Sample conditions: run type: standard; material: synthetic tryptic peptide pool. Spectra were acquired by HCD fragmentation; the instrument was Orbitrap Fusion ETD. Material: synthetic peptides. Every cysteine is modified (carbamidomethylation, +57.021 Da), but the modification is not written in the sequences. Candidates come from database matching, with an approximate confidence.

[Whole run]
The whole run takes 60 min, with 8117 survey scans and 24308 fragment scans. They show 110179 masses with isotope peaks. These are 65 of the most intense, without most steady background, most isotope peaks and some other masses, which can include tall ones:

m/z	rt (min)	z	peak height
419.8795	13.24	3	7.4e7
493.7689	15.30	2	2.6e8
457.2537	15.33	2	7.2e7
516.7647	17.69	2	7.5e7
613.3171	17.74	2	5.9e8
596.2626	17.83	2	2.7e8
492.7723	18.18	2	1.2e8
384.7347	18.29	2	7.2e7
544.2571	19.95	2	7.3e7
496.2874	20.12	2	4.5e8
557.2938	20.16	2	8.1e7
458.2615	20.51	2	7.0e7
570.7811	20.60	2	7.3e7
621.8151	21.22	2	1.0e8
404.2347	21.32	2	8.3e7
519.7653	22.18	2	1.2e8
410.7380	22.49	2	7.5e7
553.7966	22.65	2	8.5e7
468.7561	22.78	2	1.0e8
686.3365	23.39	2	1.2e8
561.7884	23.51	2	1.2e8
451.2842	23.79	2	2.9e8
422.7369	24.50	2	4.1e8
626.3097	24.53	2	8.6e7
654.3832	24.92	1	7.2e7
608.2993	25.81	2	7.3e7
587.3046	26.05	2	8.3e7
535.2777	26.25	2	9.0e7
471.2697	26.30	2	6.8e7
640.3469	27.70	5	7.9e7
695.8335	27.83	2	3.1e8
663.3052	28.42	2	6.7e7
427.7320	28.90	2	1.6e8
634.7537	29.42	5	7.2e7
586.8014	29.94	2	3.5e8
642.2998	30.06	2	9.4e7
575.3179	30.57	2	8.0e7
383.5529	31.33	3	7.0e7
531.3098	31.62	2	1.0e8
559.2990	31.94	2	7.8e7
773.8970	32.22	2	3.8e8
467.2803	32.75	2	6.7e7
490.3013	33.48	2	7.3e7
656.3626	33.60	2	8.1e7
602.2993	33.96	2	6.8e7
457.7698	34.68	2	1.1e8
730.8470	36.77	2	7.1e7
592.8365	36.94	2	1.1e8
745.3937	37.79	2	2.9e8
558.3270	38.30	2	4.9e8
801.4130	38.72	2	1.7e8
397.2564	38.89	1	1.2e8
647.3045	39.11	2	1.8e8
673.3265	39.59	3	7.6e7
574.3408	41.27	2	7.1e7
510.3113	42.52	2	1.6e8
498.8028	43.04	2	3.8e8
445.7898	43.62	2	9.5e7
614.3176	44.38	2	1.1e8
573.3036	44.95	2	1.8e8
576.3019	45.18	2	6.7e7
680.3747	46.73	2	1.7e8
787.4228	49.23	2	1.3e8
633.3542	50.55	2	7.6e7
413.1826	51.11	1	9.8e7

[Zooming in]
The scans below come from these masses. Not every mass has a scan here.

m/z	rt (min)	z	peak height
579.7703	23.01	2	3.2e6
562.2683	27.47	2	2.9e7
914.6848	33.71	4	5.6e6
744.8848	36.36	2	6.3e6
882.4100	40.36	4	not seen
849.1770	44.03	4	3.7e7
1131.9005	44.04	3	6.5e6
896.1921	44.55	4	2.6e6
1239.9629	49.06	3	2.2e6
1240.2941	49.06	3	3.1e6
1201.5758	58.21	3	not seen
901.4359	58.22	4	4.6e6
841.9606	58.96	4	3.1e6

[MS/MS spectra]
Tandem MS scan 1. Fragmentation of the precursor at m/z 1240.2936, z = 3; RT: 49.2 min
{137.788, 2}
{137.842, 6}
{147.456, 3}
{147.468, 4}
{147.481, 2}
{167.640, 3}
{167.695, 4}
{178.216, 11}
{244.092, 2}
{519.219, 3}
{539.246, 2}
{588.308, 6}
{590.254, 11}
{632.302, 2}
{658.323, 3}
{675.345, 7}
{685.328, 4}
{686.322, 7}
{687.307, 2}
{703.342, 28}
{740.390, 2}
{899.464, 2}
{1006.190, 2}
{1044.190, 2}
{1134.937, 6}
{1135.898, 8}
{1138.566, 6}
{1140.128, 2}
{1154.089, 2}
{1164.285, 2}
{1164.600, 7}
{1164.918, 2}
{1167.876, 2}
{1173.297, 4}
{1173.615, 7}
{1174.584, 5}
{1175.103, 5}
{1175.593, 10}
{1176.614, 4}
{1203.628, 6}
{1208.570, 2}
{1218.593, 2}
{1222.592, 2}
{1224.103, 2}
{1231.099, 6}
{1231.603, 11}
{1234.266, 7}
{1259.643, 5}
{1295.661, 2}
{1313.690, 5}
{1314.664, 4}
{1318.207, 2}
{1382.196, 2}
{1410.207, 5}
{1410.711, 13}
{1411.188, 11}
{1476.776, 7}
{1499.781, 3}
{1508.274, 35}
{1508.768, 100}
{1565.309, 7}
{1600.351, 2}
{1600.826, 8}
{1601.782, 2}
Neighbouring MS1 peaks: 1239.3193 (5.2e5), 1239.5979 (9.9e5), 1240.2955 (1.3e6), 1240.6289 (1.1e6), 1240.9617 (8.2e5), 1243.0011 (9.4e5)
Candidate sequences: {"GADFQALPVGSSAAVAPLGLQ(deam)LM(ox)CTAPPGAVQGHWAR": "60%", "something unlisted": "40%"}
Annotation:
{137.788, 2} unknown
{137.842, 6} unknown
{147.456, 3} unknown
{147.468, 4} unknown
{147.481, 2} unknown
{167.640, 3} unknown
{167.695, 4} unknown
{178.216, 11} unknown
{244.092, 2} b(3)
{519.219, 3} b(5)
{539.246, 2} unknown
{588.308, 6} y(11)^2
{590.254, 11} b(6)
{632.302, 2} unknown
{658.323, 3} unknown
{675.345, 7} a(7)
{685.328, 4} b(7)-18
{686.322, 7} b(7)-17
{687.307, 2} unknown
{703.342, 28} b(7)
{740.390, 2} unknown
{899.464, 2} b(9)
{1006.190, 2} unknown
{1044.190, 2} unknown
{1134.937, 6} unknown
{1135.898, 8} unknown
{1138.566, 6} unknown
{1140.128, 2} unknown
{1154.089, 2} unknown
{1164.285, 2} unknown
{1164.600, 7} unknown
{1164.918, 2} unknown
{1167.876, 2} unknown
{1173.297, 4} unknown
{1173.615, 7} unknown
{1174.584, 5} y(22)^2
{1175.103, 5} y(22)^2 13C
{1175.593, 10} y(11)
{1176.614, 4} y(11) 13C
{1203.628, 6} unknown
{1208.570, 2} unknown
{1218.593, 2} unknown
{1222.592, 2} unknown
{1224.103, 2} y(23)^2
{1231.099, 6} unknown
{1231.603, 11} unknown
{1234.266, 7} parent-18^3
{1259.643, 5} y(24)^2
{1295.661, 2} unknown
{1313.690, 5} unknown
{1314.664, 4} unknown
{1318.207, 2} unknown
{1382.196, 2} y(27)^2
{1410.207, 5} unknown
{1410.711, 13} y(28)^2
{1411.188, 11} unknown
{1476.776, 7} y(30)-64^2
{1499.781, 3} y(30)-18^2
{1508.274, 35} unknown
{1508.768, 100} y(30)^2
{1565.309, 7} y(31)^2
{1600.351, 2} unknown
{1600.826, 8} y(32)^2
{1601.782, 2} unknown

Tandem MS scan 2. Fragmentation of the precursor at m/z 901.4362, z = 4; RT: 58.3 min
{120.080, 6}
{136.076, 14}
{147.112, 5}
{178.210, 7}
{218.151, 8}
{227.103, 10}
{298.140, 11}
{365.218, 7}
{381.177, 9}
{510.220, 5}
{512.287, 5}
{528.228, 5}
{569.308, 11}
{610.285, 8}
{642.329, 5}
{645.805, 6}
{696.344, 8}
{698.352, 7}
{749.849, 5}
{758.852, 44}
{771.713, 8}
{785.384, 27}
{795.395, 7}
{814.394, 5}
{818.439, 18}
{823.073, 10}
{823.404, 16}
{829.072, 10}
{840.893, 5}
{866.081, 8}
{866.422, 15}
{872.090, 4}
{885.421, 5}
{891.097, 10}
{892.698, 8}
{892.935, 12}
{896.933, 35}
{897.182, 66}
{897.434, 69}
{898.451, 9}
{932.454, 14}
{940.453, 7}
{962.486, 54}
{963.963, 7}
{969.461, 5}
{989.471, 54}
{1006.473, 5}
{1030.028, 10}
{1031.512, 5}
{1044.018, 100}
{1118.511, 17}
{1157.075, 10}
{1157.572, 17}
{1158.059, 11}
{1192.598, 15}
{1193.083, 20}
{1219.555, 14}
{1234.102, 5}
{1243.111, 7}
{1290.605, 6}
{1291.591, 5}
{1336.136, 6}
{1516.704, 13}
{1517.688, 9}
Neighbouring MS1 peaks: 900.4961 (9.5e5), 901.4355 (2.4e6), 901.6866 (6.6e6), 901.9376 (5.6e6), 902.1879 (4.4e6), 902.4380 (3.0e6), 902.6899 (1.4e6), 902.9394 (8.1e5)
Candidate sequences: {"TGKPLLEEEIQHFLCQYPEATEGFSEGFFAK": "99%"}
Annotation:
{120.080, 6} imm(F)
{136.076, 14} imm(Y)
{147.112, 5} y(1)
{178.210, 7} unknown
{218.151, 8} y(2)
{227.103, 10} int PE
{298.140, 11} int PEA
{365.218, 7} y(3)
{381.177, 9} unknown
{510.220, 5} unknown
{512.287, 5} y(4)
{528.228, 5} int PEATE
{569.308, 11} y(5)
{610.285, 8} y(11)^2
{642.329, 5} unknown
{645.805, 6} y(12)^2
{696.344, 8} b(17)^3
{698.352, 7} y(6)
{749.849, 5} y(14)-18^2
{758.852, 44} y(14)^2
{771.713, 8} b(19)^3
{785.384, 27} y(7)
{795.395, 7} b(20)^3
{814.394, 5} unknown
{818.439, 18} b(14)^2
{823.073, 10} unknown
{823.404, 16} unknown
{829.072, 10} b(21)^3
{840.893, 5} unknown
{866.081, 8} unknown
{866.422, 15} unknown
{872.090, 4} b(22)^3
{885.421, 5} unknown
{891.097, 10} b(23)^3
{892.698, 8} unknown
{892.935, 12} unknown
{896.933, 35} parent-18^4
{897.182, 66} parent-17^4
{897.434, 69} parent-17^4 13C
{898.451, 9} b(15)^2
{932.454, 14} y(8)
{940.453, 7} unknown
{962.486, 54} b(16)^2
{963.963, 7} unknown
{969.461, 5} unknown
{989.471, 54} y(9)
{1006.473, 5} unknown
{1030.028, 10} unknown
{1031.512, 5} unknown
{1044.018, 100} b(17)^2
{1118.511, 17} y(10)
{1157.075, 10} b(19)^2
{1157.572, 17} b(19)^2 13C
{1158.059, 11} b(19)^2 13C2
{1192.598, 15} b(20)^2
{1193.083, 20} b(20)^2 13C
{1219.555, 14} y(11)
{1234.102, 5} b(21)-18^2
{1243.111, 7} b(21)^2
{1290.605, 6} y(12)
{1291.591, 5} y(12) 13C
{1336.136, 6} b(23)^2
{1516.704, 13} y(14)
{1517.688, 9} y(14) 13C

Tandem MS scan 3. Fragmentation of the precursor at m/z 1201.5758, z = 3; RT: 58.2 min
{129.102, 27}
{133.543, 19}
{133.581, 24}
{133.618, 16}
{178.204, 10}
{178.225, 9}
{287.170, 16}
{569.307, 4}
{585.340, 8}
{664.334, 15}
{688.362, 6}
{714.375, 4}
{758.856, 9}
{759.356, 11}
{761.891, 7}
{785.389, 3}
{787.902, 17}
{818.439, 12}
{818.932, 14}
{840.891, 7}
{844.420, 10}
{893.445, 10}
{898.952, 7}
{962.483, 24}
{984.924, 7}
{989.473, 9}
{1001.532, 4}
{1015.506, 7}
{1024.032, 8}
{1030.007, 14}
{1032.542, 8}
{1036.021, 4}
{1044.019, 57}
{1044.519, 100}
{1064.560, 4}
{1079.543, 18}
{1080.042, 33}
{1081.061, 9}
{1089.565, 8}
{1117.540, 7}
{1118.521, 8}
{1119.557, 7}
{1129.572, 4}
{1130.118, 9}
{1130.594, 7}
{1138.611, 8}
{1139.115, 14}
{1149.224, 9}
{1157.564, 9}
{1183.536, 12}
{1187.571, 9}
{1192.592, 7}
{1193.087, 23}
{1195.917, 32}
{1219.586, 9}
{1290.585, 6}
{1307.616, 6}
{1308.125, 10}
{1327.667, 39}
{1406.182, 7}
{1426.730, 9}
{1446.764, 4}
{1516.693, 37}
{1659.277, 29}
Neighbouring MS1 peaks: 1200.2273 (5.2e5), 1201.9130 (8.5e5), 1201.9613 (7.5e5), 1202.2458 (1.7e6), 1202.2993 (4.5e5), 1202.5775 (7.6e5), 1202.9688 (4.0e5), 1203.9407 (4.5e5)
Same neutral mass as scan 2, in a different charge state and at about the same time. Recurring here: that scan's b(20)^2, y(5), y(7), y(9), y(10), y(12), y(14) and y(14)^2.
Candidate sequences: {"TGKPLLEEEIQHFLCQYPEATEGFSEGFFAK": "90%"}
Annotation:
{129.102, 27} y(1)-18
{133.543, 19} unknown
{133.581, 24} unknown
{133.618, 16} unknown
{178.204, 10} unknown
{178.225, 9} unknown
{287.170, 16} b(3)
{569.307, 4} y(5)
{585.340, 8} unknown
{664.334, 15} unknown
{688.362, 6} b(12)^2
{714.375, 4} unknown
{758.856, 9} y(14)^2
{759.356, 11} y(14)^2 13C
{761.891, 7} b(13)^2
{785.389, 3} y(7)
{787.902, 17} unknown
{818.439, 12} b(14)^2
{818.932, 14} b(14)^2 13C
{840.891, 7} unknown
{844.420, 10} unknown
{893.445, 10} unknown
{898.952, 7} unknown
{962.483, 24} b(16)^2
{984.924, 7} unknown
{989.473, 9} y(9)
{1001.532, 4} unknown
{1015.506, 7} unknown
{1024.032, 8} unknown
{1030.007, 14} unknown
{1032.542, 8} unknown
{1036.021, 4} unknown
{1044.019, 57} b(17)^2
{1044.519, 100} b(17)^2 13C
{1064.560, 4} unknown
{1079.543, 18} unknown
{1080.042, 33} unknown
{1081.061, 9} unknown
{1089.565, 8} unknown
{1117.540, 7} unknown
{1118.521, 8} y(10)
{1119.557, 7} unknown
{1129.572, 4} unknown
{1130.118, 9} unknown
{1130.594, 7} unknown
{1138.611, 8} unknown
{1139.115, 14} unknown
{1149.224, 9} unknown
{1157.564, 9} unknown
{1183.536, 12} b(20)-18^2
{1187.571, 9} unknown
{1192.592, 7} b(20)^2
{1193.087, 23} unknown
{1195.917, 32} parent-17^3
{1219.586, 9} y(11)
{1290.585, 6} y(12)
{1307.616, 6} b(22)^2
{1308.125, 10} b(22)^2 13C
{1327.667, 39} b(23)-17^2
{1406.182, 7} unknown
{1426.730, 9} unknown
{1446.764, 4} unknown
{1516.693, 37} y(14)
{1659.277, 29} unknown

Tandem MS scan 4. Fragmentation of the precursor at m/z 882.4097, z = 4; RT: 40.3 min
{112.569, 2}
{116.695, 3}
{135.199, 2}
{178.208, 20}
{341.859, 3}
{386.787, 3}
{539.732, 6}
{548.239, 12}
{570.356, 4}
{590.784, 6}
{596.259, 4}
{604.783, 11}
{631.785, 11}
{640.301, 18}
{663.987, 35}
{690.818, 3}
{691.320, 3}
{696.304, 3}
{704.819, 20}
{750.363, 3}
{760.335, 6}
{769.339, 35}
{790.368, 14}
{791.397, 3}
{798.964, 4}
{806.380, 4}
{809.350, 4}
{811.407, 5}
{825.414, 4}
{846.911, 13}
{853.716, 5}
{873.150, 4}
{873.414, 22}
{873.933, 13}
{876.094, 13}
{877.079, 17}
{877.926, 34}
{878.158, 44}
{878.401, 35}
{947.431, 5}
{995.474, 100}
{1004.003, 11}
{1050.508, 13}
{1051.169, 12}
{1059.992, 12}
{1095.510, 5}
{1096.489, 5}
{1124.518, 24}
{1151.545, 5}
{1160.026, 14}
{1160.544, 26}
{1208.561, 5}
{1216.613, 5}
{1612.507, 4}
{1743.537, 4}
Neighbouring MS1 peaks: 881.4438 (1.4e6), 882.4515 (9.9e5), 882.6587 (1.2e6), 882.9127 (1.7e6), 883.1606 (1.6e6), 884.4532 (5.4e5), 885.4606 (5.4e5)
Candidate sequences: {"QLSQHEENELAEEPEALADGLCSM(ox)KLSPPCK": "60%", "something unlisted": "40%"}
Annotation:
{112.569, 2} unknown
{116.695, 3} unknown
{135.199, 2} unknown
{178.208, 20} unknown
{341.859, 3} unknown
{386.787, 3} unknown
{539.732, 6} b(9)-17^2
{548.239, 12} b(9)^2
{570.356, 4} unknown
{590.784, 6} unknown
{596.259, 4} b(10)-17^2
{604.783, 11} b(10)^2
{631.785, 11} b(11)-17^2
{640.301, 18} b(11)^2
{663.987, 35} y(18)^3
{690.818, 3} unknown
{691.320, 3} unknown
{696.304, 3} b(12)-17^2
{704.819, 20} b(12)^2
{750.363, 3} unknown
{760.335, 6} b(13)-18^2
{769.339, 35} b(13)^2
{790.368, 14} y(14)^2
{791.397, 3} unknown
{798.964, 4} unknown
{806.380, 4} unknown
{809.350, 4} b(14)-17^2
{811.407, 5} y(22)^3
{825.414, 4} unknown
{846.911, 13} y(15)^2
{853.716, 5} unknown
{873.150, 4} unknown
{873.414, 22} unknown
{873.933, 13} y(16)-17^2
{876.094, 13} unknown
{877.079, 17} unknown
{877.926, 34} parent-18^4
{878.158, 44} parent-17^4
{878.401, 35} parent-17^4 13C
{947.431, 5} unknown
{995.474, 100} y(18)^2
{1004.003, 11} unknown
{1050.508, 13} unknown
{1051.169, 12} unknown
{1059.992, 12} y(19)^2
{1095.510, 5} unknown
{1096.489, 5} unknown
{1124.518, 24} y(20)^2
{1151.545, 5} y(21)-17^2
{1160.026, 14} y(21)^2
{1160.544, 26} y(21)^2 13C
{1208.561, 5} b(10)
{1216.613, 5} unknown
{1612.507, 4} unknown
{1743.537, 4} unknown

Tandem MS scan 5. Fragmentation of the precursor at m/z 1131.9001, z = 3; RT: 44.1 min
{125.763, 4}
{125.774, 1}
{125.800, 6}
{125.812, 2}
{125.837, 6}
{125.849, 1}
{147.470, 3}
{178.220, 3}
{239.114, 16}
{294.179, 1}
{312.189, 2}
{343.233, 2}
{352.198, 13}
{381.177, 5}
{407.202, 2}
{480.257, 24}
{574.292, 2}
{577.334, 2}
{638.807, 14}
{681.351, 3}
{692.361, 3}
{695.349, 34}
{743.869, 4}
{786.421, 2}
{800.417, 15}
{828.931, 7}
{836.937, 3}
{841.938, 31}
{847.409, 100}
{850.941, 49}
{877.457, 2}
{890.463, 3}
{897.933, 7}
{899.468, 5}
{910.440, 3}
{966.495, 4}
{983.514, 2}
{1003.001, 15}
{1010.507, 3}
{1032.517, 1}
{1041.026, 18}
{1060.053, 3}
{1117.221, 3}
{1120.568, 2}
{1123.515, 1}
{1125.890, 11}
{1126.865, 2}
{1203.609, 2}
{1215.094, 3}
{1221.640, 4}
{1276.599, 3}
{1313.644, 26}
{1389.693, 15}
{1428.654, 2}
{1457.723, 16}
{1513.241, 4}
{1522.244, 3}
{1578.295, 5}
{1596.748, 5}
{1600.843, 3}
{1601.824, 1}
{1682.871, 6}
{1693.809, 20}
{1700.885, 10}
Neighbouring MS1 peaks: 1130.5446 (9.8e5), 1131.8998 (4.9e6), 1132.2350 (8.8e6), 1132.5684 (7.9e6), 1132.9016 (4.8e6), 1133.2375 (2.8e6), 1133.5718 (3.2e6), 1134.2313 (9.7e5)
Candidate sequences: {"THLQPSFGAAHELPLTPPADPSYPYEFSPVK": "99%"}
Annotation:
{125.763, 4} unknown
{125.774, 1} unknown
{125.800, 6} unknown
{125.812, 2} unknown
{125.837, 6} unknown
{125.849, 1} unknown
{147.470, 3} unknown
{178.220, 3} unknown
{239.114, 16} b(2)
{294.179, 1} int PLT-18
{312.189, 2} int PLT
{343.233, 2} y(3)
{352.198, 13} b(3)
{381.177, 5} int PPAD
{407.202, 2} unknown
{480.257, 24} b(4)
{574.292, 2} unknown
{577.334, 2} y(5)
{638.807, 14} b(12)^2
{681.351, 3} unknown
{692.361, 3} unknown
{695.349, 34} b(13)^2
{743.869, 4} b(14)^2
{786.421, 2} unknown
{800.417, 15} b(15)^2
{828.931, 7} unknown
{836.937, 3} unknown
{841.938, 31} b(16)-18^2
{847.409, 100} y(15)^2
{850.941, 49} b(16)^2
{877.457, 2} unknown
{890.463, 3} b(17)-18^2
{897.933, 7} y(16)^2
{899.468, 5} b(17)^2
{910.440, 3} unknown
{966.495, 4} y(8)
{983.514, 2} b(19)^2
{1003.001, 15} y(18)^2
{1010.507, 3} b(10)
{1032.517, 1} b(20)-17^2
{1041.026, 18} b(20)^2
{1060.053, 3} unknown
{1117.221, 3} unknown
{1120.568, 2} unknown
{1123.515, 1} unknown
{1125.890, 11} parent-18^3
{1126.865, 2} unknown
{1203.609, 2} unknown
{1215.094, 3} unknown
{1221.640, 4} unknown
{1276.599, 3} b(12)
{1313.644, 26} y(11)
{1389.693, 15} b(13)
{1428.654, 2} unknown
{1457.723, 16} y(27)^2
{1513.241, 4} y(28)-17^2
{1522.244, 3} unknown
{1578.295, 5} y(29)^2
{1596.748, 5} y(14)
{1600.843, 3} unknown
{1601.824, 1} unknown
{1682.871, 6} b(16)-18
{1693.809, 20} y(15)
{1700.885, 10} b(16)

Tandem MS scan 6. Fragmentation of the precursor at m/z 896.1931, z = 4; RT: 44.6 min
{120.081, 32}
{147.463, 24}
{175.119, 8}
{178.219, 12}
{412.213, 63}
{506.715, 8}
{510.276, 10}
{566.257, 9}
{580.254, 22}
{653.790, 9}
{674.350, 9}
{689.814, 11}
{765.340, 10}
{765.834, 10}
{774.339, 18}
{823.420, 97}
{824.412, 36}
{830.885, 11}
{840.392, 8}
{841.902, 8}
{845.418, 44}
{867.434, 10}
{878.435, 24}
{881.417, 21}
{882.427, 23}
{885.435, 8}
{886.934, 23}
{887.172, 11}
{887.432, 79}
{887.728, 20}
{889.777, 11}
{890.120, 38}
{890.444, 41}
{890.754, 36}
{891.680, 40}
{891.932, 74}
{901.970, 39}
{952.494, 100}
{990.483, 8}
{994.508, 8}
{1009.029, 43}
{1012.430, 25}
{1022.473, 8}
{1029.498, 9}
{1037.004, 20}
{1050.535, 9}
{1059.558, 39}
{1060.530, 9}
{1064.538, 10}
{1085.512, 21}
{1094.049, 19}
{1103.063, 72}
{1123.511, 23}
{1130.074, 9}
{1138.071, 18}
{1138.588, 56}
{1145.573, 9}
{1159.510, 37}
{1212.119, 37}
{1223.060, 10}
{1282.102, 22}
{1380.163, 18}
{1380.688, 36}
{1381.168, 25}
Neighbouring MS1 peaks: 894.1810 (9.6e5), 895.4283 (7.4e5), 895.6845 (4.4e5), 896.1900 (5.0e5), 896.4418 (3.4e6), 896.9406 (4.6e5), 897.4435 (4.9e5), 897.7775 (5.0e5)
Candidate sequences: {"NHEGGLSTSEFFASTLTLDNLGRDPVPANQTHR": "90%"}
Annotation:
{120.081, 32} imm(F)
{147.463, 24} unknown
{175.119, 8} y(1)
{178.219, 12} unknown
{412.213, 63} y(7)^2
{506.715, 8} b(10)^2
{510.276, 10} y(9)^2
{566.257, 9} unknown
{580.254, 22} b(11)^2
{653.790, 9} b(12)^2
{674.350, 9} y(12)^2
{689.814, 11} unknown
{765.340, 10} unknown
{765.834, 10} unknown
{774.339, 18} b(15)-18^2
{823.420, 97} y(7)
{824.412, 36} y(7) 13C
{830.885, 11} b(16)-18^2
{840.392, 8} unknown
{841.902, 8} unknown
{845.418, 44} y(15)^2
{867.434, 10} unknown
{878.435, 24} unknown
{881.417, 21} b(17)-18^2
{882.427, 23} unknown
{885.435, 8} unknown
{886.934, 23} unknown
{887.172, 11} unknown
{887.432, 79} b(25)^3
{887.728, 20} unknown
{889.777, 11} unknown
{890.120, 38} unknown
{890.444, 41} unknown
{890.754, 36} unknown
{891.680, 40} parent-18^4
{891.932, 74} parent-17^4
{901.970, 39} y(16)^2
{952.494, 100} y(17)^2
{990.483, 8} unknown
{994.508, 8} unknown
{1009.029, 43} y(18)^2
{1012.430, 25} b(10)
{1022.473, 8} unknown
{1029.498, 9} unknown
{1037.004, 20} unknown
{1050.535, 9} y(19)-18^2
{1059.558, 39} y(19)^2
{1060.530, 9} unknown
{1064.538, 10} unknown
{1085.512, 21} unknown
{1094.049, 19} y(20)-18^2
{1103.063, 72} y(20)^2
{1123.511, 23} unknown
{1130.074, 9} y(21)-17^2
{1138.071, 18} unknown
{1138.588, 56} y(21)^2
{1145.573, 9} unknown
{1159.510, 37} b(11)
{1212.119, 37} y(22)^2
{1223.060, 10} unknown
{1282.102, 22} b(24)^2
{1380.163, 18} b(26)^2
{1380.688, 36} unknown
{1381.168, 25} unknown

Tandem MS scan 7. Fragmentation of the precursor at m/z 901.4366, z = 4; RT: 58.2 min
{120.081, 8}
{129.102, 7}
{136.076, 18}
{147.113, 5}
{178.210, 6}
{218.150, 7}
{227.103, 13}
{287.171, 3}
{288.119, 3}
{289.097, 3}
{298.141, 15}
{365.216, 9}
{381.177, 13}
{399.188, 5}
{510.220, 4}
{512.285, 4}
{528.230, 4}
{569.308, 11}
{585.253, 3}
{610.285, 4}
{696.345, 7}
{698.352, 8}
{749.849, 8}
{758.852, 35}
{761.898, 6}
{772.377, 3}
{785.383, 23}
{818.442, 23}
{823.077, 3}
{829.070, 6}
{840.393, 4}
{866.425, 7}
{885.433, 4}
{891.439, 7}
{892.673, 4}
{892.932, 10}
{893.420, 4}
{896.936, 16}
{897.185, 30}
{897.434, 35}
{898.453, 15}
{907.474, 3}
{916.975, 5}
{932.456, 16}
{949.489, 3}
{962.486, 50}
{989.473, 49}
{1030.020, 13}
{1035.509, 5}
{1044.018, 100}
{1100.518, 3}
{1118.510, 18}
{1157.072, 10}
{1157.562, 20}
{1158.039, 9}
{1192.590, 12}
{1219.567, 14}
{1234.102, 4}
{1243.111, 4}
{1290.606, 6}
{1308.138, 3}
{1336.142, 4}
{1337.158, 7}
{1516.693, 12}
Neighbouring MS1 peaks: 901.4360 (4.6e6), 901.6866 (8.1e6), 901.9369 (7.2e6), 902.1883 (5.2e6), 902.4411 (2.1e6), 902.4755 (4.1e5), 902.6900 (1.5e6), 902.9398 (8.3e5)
Same precursor as scan 2 and at about the same time. Shared peaks include scan 2's y(8), y(9), y(10), y(11), y(11)^2, y(12), y(14) and y(14)^2.
Candidate sequences: {"TGKPLLEEEIQHFLCQYPEATEGFSEGFFAK": "99%"}
Annotation:
{120.081, 8} imm(F)
{129.102, 7} y(1)-18
{136.076, 18} imm(Y)
{147.113, 5} y(1)
{178.210, 6} unknown
{218.150, 7} y(2)
{227.103, 13} int PE
{287.171, 3} b(3)
{288.119, 3} int TEG
{289.097, 3} int CQ
{298.141, 15} int PEA
{365.216, 9} y(3)
{381.177, 13} unknown
{399.188, 5} int PEAT
{510.220, 4} unknown
{512.285, 4} y(4)
{528.230, 4} int PEATE
{569.308, 11} y(5)
{585.253, 3} int PEATEG
{610.285, 4} y(11)^2
{696.345, 7} b(17)^3
{698.352, 8} y(6)
{749.849, 8} y(14)-18^2
{758.852, 35} y(14)^2
{761.898, 6} b(13)^2
{772.377, 3} unknown
{785.383, 23} y(7)
{818.442, 23} b(14)^2
{823.077, 3} unknown
{829.070, 6} b(21)^3
{840.393, 4} y(15)^2
{866.425, 7} unknown
{885.433, 4} unknown
{891.439, 7} unknown
{892.673, 4} unknown
{892.932, 10} unknown
{893.420, 4} unknown
{896.936, 16} parent-18^4
{897.185, 30} parent-17^4
{897.434, 35} parent-17^4 13C
{898.453, 15} b(15)^2
{907.474, 3} unknown
{916.975, 5} unknown
{932.456, 16} y(8)
{949.489, 3} unknown
{962.486, 50} b(16)^2
{989.473, 49} y(9)
{1030.020, 13} unknown
{1035.509, 5} b(17)-17^2
{1044.018, 100} b(17)^2
{1100.518, 3} y(10)-18
{1118.510, 18} y(10)
{1157.072, 10} b(19)^2
{1157.562, 20} b(19)^2 13C
{1158.039, 9} unknown
{1192.590, 12} b(20)^2
{1219.567, 14} y(11)
{1234.102, 4} b(21)-18^2
{1243.111, 4} b(21)^2
{1290.606, 6} y(12)
{1308.138, 3} unknown
{1336.142, 4} b(23)^2
{1337.158, 7} unknown
{1516.693, 12} y(14)

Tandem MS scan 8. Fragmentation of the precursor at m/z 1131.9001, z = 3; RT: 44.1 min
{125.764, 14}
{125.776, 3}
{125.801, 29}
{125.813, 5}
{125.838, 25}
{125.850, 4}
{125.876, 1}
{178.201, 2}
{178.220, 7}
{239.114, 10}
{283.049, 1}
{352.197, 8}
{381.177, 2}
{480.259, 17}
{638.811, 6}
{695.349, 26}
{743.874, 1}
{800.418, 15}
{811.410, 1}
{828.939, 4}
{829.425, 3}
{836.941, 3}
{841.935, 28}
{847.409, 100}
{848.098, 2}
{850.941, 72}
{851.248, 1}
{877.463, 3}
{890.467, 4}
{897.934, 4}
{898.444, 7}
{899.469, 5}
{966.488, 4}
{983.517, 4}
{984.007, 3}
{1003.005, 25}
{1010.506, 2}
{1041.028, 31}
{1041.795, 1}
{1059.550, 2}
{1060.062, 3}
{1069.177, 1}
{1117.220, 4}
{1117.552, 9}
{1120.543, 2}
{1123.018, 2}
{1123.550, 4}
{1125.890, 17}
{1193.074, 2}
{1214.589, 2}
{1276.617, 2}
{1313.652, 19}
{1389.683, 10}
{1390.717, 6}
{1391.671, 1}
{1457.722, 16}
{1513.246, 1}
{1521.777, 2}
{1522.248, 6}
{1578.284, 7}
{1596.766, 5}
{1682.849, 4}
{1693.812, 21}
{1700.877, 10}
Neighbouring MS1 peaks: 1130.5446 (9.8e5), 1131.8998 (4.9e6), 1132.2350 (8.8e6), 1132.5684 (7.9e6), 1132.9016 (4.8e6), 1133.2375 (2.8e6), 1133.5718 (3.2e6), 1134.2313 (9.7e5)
Same precursor as scan 5 and at about the same time. Shared peaks include that scan's y(11), y(14), y(15), y(15)^2, y(16)^2, y(18)^2, y(27)^2 and y(29)^2.
Candidate sequences: {"THLQPSFGAAHELPLTPPADPSYPYEFSPVK": "90%"}
Annotation:
{125.764, 14} unknown
{125.776, 3} unknown
{125.801, 29} unknown
{125.813, 5} unknown
{125.838, 25} unknown
{125.850, 4} unknown
{125.876, 1} unknown
{178.201, 2} unknown
{178.220, 7} unknown
{239.114, 10} b(2)
{283.049, 1} unknown
{352.197, 8} b(3)
{381.177, 2} int PPAD
{480.259, 17} b(4)
{638.811, 6} b(12)^2
{695.349, 26} b(13)^2
{743.874, 1} b(14)^2
{800.418, 15} b(15)^2
{811.410, 1} b(7)
{828.939, 4} unknown
{829.425, 3} unknown
{836.941, 3} unknown
{841.935, 28} b(16)-18^2
{847.409, 100} y(15)^2
{848.098, 2} unknown
{850.941, 72} b(16)^2
{851.248, 1} unknown
{877.463, 3} unknown
{890.467, 4} b(17)-18^2
{897.934, 4} y(16)^2
{898.444, 7} y(16)^2 13C
{899.469, 5} b(17)^2
{966.488, 4} y(8)
{983.517, 4} b(19)^2
{984.007, 3} b(19)^2 13C
{1003.005, 25} y(18)^2
{1010.506, 2} b(10)
{1041.028, 31} b(20)^2
{1041.795, 1} unknown
{1059.550, 2} y(19)^2
{1060.062, 3} y(19)^2 13C
{1069.177, 1} unknown
{1117.220, 4} unknown
{1117.552, 9} unknown
{1120.543, 2} unknown
{1123.018, 2} unknown
{1123.550, 4} unknown
{1125.890, 17} parent-18^3
{1193.074, 2} unknown
{1214.589, 2} b(23)^2
{1276.617, 2} b(12)
{1313.652, 19} y(11)
{1389.683, 10} b(13)
{1390.717, 6} unknown
{1391.671, 1} unknown
{1457.722, 16} y(27)^2
{1513.246, 1} y(28)-17^2
{1521.777, 2} unknown
{1522.248, 6} unknown
{1578.284, 7} y(29)^2
{1596.766, 5} y(14)
{1682.849, 4} b(16)-18
{1693.812, 21} y(15)
{1700.877, 10} b(16)

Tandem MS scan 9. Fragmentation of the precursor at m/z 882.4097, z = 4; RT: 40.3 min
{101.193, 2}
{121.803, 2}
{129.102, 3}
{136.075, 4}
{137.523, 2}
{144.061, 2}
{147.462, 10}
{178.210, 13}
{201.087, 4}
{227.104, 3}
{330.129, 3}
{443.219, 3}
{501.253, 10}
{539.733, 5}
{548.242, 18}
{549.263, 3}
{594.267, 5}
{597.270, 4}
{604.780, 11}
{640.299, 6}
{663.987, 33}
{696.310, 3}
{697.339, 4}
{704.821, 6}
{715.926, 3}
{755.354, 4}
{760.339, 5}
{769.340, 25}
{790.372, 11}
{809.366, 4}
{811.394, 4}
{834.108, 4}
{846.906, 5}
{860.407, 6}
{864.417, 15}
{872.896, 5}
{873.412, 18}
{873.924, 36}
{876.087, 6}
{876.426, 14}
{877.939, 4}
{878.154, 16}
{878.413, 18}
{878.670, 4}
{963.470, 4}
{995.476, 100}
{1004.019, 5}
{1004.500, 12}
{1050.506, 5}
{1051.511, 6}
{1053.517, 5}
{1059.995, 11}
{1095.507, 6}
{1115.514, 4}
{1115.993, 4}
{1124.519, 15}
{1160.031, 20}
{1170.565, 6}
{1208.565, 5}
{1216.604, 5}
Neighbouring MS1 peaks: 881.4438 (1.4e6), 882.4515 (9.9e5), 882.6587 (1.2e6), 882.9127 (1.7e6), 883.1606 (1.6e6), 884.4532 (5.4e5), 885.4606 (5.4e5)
Candidate sequences: {"QLSQHEENELAEEPEALADGLCSM(ox)KLSPPCK": "90%"}
Annotation:
{101.193, 2} unknown
{121.803, 2} unknown
{129.102, 3} y(1)-18
{136.075, 4} unknown
{137.523, 2} unknown
{144.061, 2} unknown
{147.462, 10} unknown
{178.210, 13} unknown
{201.087, 4} int AE
{227.104, 3} int EP
{330.129, 3} int AEE
{443.219, 3} int ELAE
{501.253, 10} y(4)
{539.733, 5} b(9)-17^2
{548.242, 18} b(9)^2
{549.263, 3} unknown
{594.267, 5} unknown
{597.270, 4} unknown
{604.780, 11} b(10)^2
{640.299, 6} b(11)^2
{663.987, 33} y(18)^3
{696.310, 3} b(12)-17^2
{697.339, 4} y(12)^2
{704.821, 6} b(12)^2
{715.926, 3} unknown
{755.354, 4} unknown
{760.339, 5} b(13)-18^2
{769.340, 25} b(13)^2
{790.372, 11} y(14)^2
{809.366, 4} b(14)-17^2
{811.394, 4} y(22)^3
{834.108, 4} unknown
{846.906, 5} y(15)^2
{860.407, 6} unknown
{864.417, 15} unknown
{872.896, 5} unknown
{873.412, 18} unknown
{873.924, 36} y(16)-17^2
{876.087, 6} unknown
{876.426, 14} unknown
{877.939, 4} unknown
{878.154, 16} parent-17^4
{878.413, 18} parent-17^4 13C
{878.670, 4} parent-17^4 13C2
{963.470, 4} y(18)-64^2
{995.476, 100} y(18)^2
{1004.019, 5} unknown
{1004.500, 12} unknown
{1050.506, 5} unknown
{1051.511, 6} y(19)-17^2
{1053.517, 5} unknown
{1059.995, 11} y(19)^2
{1095.507, 6} unknown
{1115.514, 4} y(20)-18^2
{1115.993, 4} y(20)-17^2
{1124.519, 15} y(20)^2
{1160.031, 20} y(21)^2
{1170.565, 6} unknown
{1208.565, 5} b(10)
{1216.604, 5} y(22)^2

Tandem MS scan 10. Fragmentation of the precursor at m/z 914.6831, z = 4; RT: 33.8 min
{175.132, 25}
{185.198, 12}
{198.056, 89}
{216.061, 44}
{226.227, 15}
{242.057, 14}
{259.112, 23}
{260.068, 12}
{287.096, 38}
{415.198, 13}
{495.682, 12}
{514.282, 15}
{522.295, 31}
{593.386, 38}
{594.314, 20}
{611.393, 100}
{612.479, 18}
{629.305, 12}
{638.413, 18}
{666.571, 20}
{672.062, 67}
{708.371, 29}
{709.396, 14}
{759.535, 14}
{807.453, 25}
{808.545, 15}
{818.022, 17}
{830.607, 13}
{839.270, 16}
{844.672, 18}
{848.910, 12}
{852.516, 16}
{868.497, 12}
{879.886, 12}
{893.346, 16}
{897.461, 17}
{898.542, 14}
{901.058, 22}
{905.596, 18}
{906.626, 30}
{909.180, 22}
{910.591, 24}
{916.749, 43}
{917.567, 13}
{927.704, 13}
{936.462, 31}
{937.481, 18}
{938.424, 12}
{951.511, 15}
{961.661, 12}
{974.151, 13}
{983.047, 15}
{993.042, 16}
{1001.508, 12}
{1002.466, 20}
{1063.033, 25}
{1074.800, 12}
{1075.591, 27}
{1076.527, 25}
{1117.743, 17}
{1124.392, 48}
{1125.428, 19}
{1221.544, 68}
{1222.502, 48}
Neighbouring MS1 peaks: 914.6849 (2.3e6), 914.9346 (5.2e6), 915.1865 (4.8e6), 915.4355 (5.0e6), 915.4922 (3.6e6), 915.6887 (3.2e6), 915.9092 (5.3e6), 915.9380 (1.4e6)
Candidate sequences: {"GSAAPSPTVRPPDEPPMSSGADTTQPGMEVDAPHLR": "60%", "something unlisted": "40%"}
Annotation:
{175.132, 25} unknown
{185.198, 12} unknown
{198.056, 89} unknown
{216.061, 44} unknown
{226.227, 15} unknown
{242.057, 14} unknown
{259.112, 23} unknown
{260.068, 12} unknown
{287.096, 38} unknown
{415.198, 13} unknown
{495.682, 12} unknown
{514.282, 15} unknown
{522.295, 31} y(4)
{593.386, 38} unknown
{594.314, 20} unknown
{611.393, 100} unknown
{612.479, 18} unknown
{629.305, 12} unknown
{638.413, 18} unknown
{666.571, 20} unknown
{672.062, 67} unknown
{708.371, 29} y(6)
{709.396, 14} unknown
{759.535, 14} unknown
{807.453, 25} y(7)
{808.545, 15} unknown
{818.022, 17} unknown
{830.607, 13} unknown
{839.270, 16} unknown
{844.672, 18} unknown
{848.910, 12} unknown
{852.516, 16} unknown
{868.497, 12} unknown
{879.886, 12} unknown
{893.346, 16} unknown
{897.461, 17} unknown
{898.542, 14} unknown
{901.058, 22} unknown
{905.596, 18} unknown
{906.626, 30} unknown
{909.180, 22} unknown
{910.591, 24} unknown
{916.749, 43} unknown
{917.567, 13} unknown
{927.704, 13} unknown
{936.462, 31} y(8)
{937.481, 18} y(8) 13C
{938.424, 12} unknown
{951.511, 15} unknown
{961.661, 12} unknown
{974.151, 13} unknown
{983.047, 15} unknown
{993.042, 16} unknown
{1001.508, 12} unknown
{1002.466, 20} unknown
{1063.033, 25} unknown
{1074.800, 12} unknown
{1075.591, 27} unknown
{1076.527, 25} unknown
{1117.743, 17} unknown
{1124.392, 48} unknown
{1125.428, 19} unknown
{1221.544, 68} unknown
{1222.502, 48} unknown

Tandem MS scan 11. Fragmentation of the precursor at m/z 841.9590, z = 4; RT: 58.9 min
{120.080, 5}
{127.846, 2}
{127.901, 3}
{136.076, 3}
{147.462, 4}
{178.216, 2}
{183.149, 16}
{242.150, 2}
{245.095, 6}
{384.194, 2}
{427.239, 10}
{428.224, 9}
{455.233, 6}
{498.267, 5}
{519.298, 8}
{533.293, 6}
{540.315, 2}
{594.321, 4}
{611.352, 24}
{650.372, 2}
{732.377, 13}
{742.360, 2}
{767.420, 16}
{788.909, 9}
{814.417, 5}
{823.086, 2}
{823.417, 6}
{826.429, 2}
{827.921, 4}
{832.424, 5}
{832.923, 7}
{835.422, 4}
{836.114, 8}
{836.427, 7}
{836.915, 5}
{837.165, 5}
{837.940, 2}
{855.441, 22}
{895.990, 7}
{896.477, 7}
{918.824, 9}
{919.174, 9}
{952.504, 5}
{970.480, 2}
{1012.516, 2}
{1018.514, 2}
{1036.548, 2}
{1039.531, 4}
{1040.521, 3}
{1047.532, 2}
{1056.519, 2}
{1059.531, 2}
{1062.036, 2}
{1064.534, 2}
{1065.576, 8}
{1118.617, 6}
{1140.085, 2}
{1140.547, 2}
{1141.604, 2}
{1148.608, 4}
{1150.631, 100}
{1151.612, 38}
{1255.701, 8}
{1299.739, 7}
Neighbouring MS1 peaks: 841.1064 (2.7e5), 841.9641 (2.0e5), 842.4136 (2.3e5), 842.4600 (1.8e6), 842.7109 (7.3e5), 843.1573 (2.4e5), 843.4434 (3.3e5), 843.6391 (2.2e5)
Candidate sequences: {"LQQQLPM(ox)PIPGELLTLIGATGISYGM(ox)GLKHR": "90%"}
Annotation:
{120.080, 5} unknown
{127.846, 2} unknown
{127.901, 3} unknown
{136.076, 3} imm(Y)
{147.462, 4} unknown
{178.216, 2} unknown
{183.149, 16} unknown
{242.150, 2} b(2)
{245.095, 6} int PM(ox)
{384.194, 2} unknown
{427.239, 10} unknown
{428.224, 9} unknown
{455.233, 6} int LPM(ox)P
{498.267, 5} b(4)
{519.298, 8} unknown
{533.293, 6} unknown
{540.315, 2} unknown
{594.321, 4} b(5)-17
{611.352, 24} b(5)
{650.372, 2} unknown
{732.377, 13} y(14)^2
{742.360, 2} unknown
{767.420, 16} y(22)^3
{788.909, 9} y(15)^2
{814.417, 5} unknown
{823.086, 2} unknown
{823.417, 6} unknown
{826.429, 2} unknown
{827.921, 4} unknown
{832.424, 5} unknown
{832.923, 7} unknown
{835.422, 4} unknown
{836.114, 8} unknown
{836.427, 7} unknown
{836.915, 5} unknown
{837.165, 5} unknown
{837.940, 2} unknown
{855.441, 22} b(7)
{895.990, 7} y(17)^2
{896.477, 7} y(17)^2 13C
{918.824, 9} y(26)^3
{919.174, 9} y(26)^3 13C
{952.504, 5} b(8)
{970.480, 2} unknown
{1012.516, 2} unknown
{1018.514, 2} unknown
{1036.548, 2} unknown
{1039.531, 4} unknown
{1040.521, 3} unknown
{1047.532, 2} unknown
{1056.519, 2} unknown
{1059.531, 2} unknown
{1062.036, 2} unknown
{1064.534, 2} y(9)
{1065.576, 8} b(9)
{1118.617, 6} y(22)-64^2
{1140.085, 2} unknown
{1140.547, 2} unknown
{1141.604, 2} unknown
{1148.608, 4} unknown
{1150.631, 100} y(22)^2
{1151.612, 38} unknown
{1255.701, 8} y(24)^2
{1299.739, 7} unknown

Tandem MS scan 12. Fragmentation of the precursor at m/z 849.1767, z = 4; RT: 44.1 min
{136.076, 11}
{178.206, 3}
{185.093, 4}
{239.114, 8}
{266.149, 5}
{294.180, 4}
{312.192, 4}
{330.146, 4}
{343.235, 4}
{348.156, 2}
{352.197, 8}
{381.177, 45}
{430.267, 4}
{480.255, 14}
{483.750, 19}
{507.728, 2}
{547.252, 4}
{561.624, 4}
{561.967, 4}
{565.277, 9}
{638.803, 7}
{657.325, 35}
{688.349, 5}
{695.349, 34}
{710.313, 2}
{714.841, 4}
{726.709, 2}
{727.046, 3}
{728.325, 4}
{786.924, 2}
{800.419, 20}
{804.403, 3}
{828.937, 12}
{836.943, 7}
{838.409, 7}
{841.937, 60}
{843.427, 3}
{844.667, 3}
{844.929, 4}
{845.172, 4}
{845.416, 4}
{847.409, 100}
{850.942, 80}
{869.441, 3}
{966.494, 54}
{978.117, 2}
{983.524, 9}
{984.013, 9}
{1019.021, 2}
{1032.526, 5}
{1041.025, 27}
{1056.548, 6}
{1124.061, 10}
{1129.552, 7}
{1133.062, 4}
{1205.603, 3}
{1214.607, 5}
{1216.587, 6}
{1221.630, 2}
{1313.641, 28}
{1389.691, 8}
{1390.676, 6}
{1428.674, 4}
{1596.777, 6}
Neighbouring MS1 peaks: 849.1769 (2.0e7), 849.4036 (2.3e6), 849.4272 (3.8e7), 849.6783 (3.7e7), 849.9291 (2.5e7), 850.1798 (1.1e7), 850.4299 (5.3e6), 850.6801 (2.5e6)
The same neutral mass as scan 5, at another charge and at about the same time. The peaks in common include scan 5's b(16)^2, b(19)^2, b(20)^2, y(3), y(8), y(11), y(14) and y(15)^2.
Candidate sequences: {"THLQPSFGAAHELPLTPPADPSYPYEFSPVK": "99%"}
Annotation:
{136.076, 11} imm(Y)
{178.206, 3} unknown
{185.093, 4} int PS
{239.114, 8} b(2)
{266.149, 5} int PPA
{294.180, 4} int PLT-18
{312.192, 4} int PLT
{330.146, 4} int PSY-18
{343.235, 4} y(3)
{348.156, 2} int PSY
{352.197, 8} b(3)
{381.177, 45} int PPAD
{430.267, 4} y(4)
{480.255, 14} b(4)
{483.750, 19} y(8)^2
{507.728, 2} unknown
{547.252, 4} unknown
{561.624, 4} unknown
{561.967, 4} unknown
{565.277, 9} y(9)^2
{638.803, 7} b(12)^2
{657.325, 35} y(11)^2
{688.349, 5} unknown
{695.349, 34} b(13)^2
{710.313, 2} unknown
{714.841, 4} y(12)^2
{726.709, 2} b(21)^3
{727.046, 3} b(21)^3 13C
{728.325, 4} unknown
{786.924, 2} unknown
{800.419, 20} b(15)^2
{804.403, 3} unknown
{828.937, 12} unknown
{836.943, 7} unknown
{838.409, 7} y(15)-18^2
{841.937, 60} b(16)-18^2
{843.427, 3} unknown
{844.667, 3} parent-18^4
{844.929, 4} parent-17^4
{845.172, 4} parent-17^4 13C
{845.416, 4} parent-17^4 13C2
{847.409, 100} y(15)^2
{850.942, 80} b(16)^2
{869.441, 3} y(7)
{966.494, 54} y(8)
{978.117, 2} unknown
{983.524, 9} b(19)^2
{984.013, 9} b(19)^2 13C
{1019.021, 2} unknown
{1032.526, 5} b(20)-17^2
{1041.025, 27} b(20)^2
{1056.548, 6} unknown
{1124.061, 10} y(20)^2
{1129.552, 7} y(9)
{1133.062, 4} b(22)^2
{1205.603, 3} b(23)-18^2
{1214.607, 5} b(23)^2
{1216.587, 6} y(10)
{1221.630, 2} unknown
{1313.641, 28} y(11)
{1389.691, 8} b(13)
{1390.676, 6} b(13) 13C
{1428.674, 4} y(12)
{1596.777, 6} y(14)

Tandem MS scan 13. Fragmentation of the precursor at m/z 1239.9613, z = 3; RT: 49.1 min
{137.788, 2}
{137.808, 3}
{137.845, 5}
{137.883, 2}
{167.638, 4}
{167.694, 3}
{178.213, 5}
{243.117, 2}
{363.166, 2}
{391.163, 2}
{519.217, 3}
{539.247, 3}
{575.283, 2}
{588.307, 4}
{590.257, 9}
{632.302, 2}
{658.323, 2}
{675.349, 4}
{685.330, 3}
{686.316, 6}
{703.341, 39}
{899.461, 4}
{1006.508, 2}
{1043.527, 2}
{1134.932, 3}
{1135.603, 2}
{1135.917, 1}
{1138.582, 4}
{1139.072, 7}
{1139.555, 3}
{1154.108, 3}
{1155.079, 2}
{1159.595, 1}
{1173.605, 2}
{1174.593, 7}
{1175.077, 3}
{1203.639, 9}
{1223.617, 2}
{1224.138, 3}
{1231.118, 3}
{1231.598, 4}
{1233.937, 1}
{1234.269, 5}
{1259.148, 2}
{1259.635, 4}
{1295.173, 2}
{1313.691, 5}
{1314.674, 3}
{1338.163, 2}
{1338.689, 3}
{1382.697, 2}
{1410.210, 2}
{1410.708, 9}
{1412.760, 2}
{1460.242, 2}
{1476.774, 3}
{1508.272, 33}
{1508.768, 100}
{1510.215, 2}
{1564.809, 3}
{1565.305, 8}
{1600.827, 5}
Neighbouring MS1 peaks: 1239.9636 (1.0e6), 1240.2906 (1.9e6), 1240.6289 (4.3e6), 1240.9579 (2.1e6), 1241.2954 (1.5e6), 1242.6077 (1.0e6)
Candidate sequences: {"GADFQALPVGSSAAVAPLGLQLM(ox)CTAPPGAVQGHWAR": "85%", "something unlisted": "15%"}
Annotation:
{137.788, 2} unknown
{137.808, 3} unknown
{137.845, 5} unknown
{137.883, 2} unknown
{167.638, 4} unknown
{167.694, 3} unknown
{178.213, 5} unknown
{243.117, 2} unknown
{363.166, 2} a(4)
{391.163, 2} b(4)
{519.217, 3} b(5)
{539.247, 3} unknown
{575.283, 2} unknown
{588.307, 4} y(11)^2
{590.257, 9} b(6)
{632.302, 2} unknown
{658.323, 2} unknown
{675.349, 4} a(7)
{685.330, 3} b(7)-18
{686.316, 6} b(7)-17
{703.341, 39} b(7)
{899.461, 4} b(9)
{1006.508, 2} unknown
{1043.527, 2} b(11)
{1134.932, 3} unknown
{1135.603, 2} unknown
{1135.917, 1} unknown
{1138.582, 4} y(21)^2
{1139.072, 7} y(21)^2 13C
{1139.555, 3} y(21)^2 13C2
{1154.108, 3} unknown
{1155.079, 2} unknown
{1159.595, 1} unknown
{1173.605, 2} unknown
{1174.593, 7} unknown
{1175.077, 3} unknown
{1203.639, 9} unknown
{1223.617, 2} y(23)^2
{1224.138, 3} y(23)^2 13C
{1231.118, 3} unknown
{1231.598, 4} unknown
{1233.937, 1} unknown
{1234.269, 5} parent-17^3
{1259.148, 2} y(24)^2
{1259.635, 4} y(24)^2 13C
{1295.173, 2} unknown
{1313.691, 5} unknown
{1314.674, 3} unknown
{1338.163, 2} unknown
{1338.689, 3} unknown
{1382.697, 2} unknown
{1410.210, 2} y(28)^2
{1410.708, 9} unknown
{1412.760, 2} unknown
{1460.242, 2} unknown
{1476.774, 3} unknown
{1508.272, 33} y(30)^2
{1508.768, 100} y(30)^2 13C
{1510.215, 2} unknown
{1564.809, 3} y(31)^2
{1565.305, 8} y(31)^2 13C
{1600.827, 5} unknown

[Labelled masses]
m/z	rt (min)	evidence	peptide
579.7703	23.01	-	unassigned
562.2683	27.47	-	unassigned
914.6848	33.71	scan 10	GSAAPSPTVRPPDEPPMSSGADTTQPGMEVDAPHLR (uncertain)
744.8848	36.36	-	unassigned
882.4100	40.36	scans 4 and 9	QLSQHEENELAEEPEALADGLCSM(ox)KLSPPCK
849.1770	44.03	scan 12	THLQPSFGAAHELPLTPPADPSYPYEFSPVK
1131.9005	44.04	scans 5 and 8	THLQPSFGAAHELPLTPPADPSYPYEFSPVK
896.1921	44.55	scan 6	NHEGGLSTSEFFASTLTLDNLGRDPVPANQTHR
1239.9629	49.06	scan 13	GADFQALPVGSSAAVAPLGLQLM(ox)CTAPPGAVQGHWAR
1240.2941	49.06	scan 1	GADFQALPVGSSAAVAPLGLQ(deam)LM(ox)CTAPPGAVQGHWAR (uncertain)
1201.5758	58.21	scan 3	TGKPLLEEEIQHFLCQYPEATEGFSEGFFAK
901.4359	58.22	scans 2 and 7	TGKPLLEEEIQHFLCQYPEATEGFSEGFFAK
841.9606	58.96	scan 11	LQQQLPM(ox)PIPGELLTLIGATGISYGM(ox)GLKHR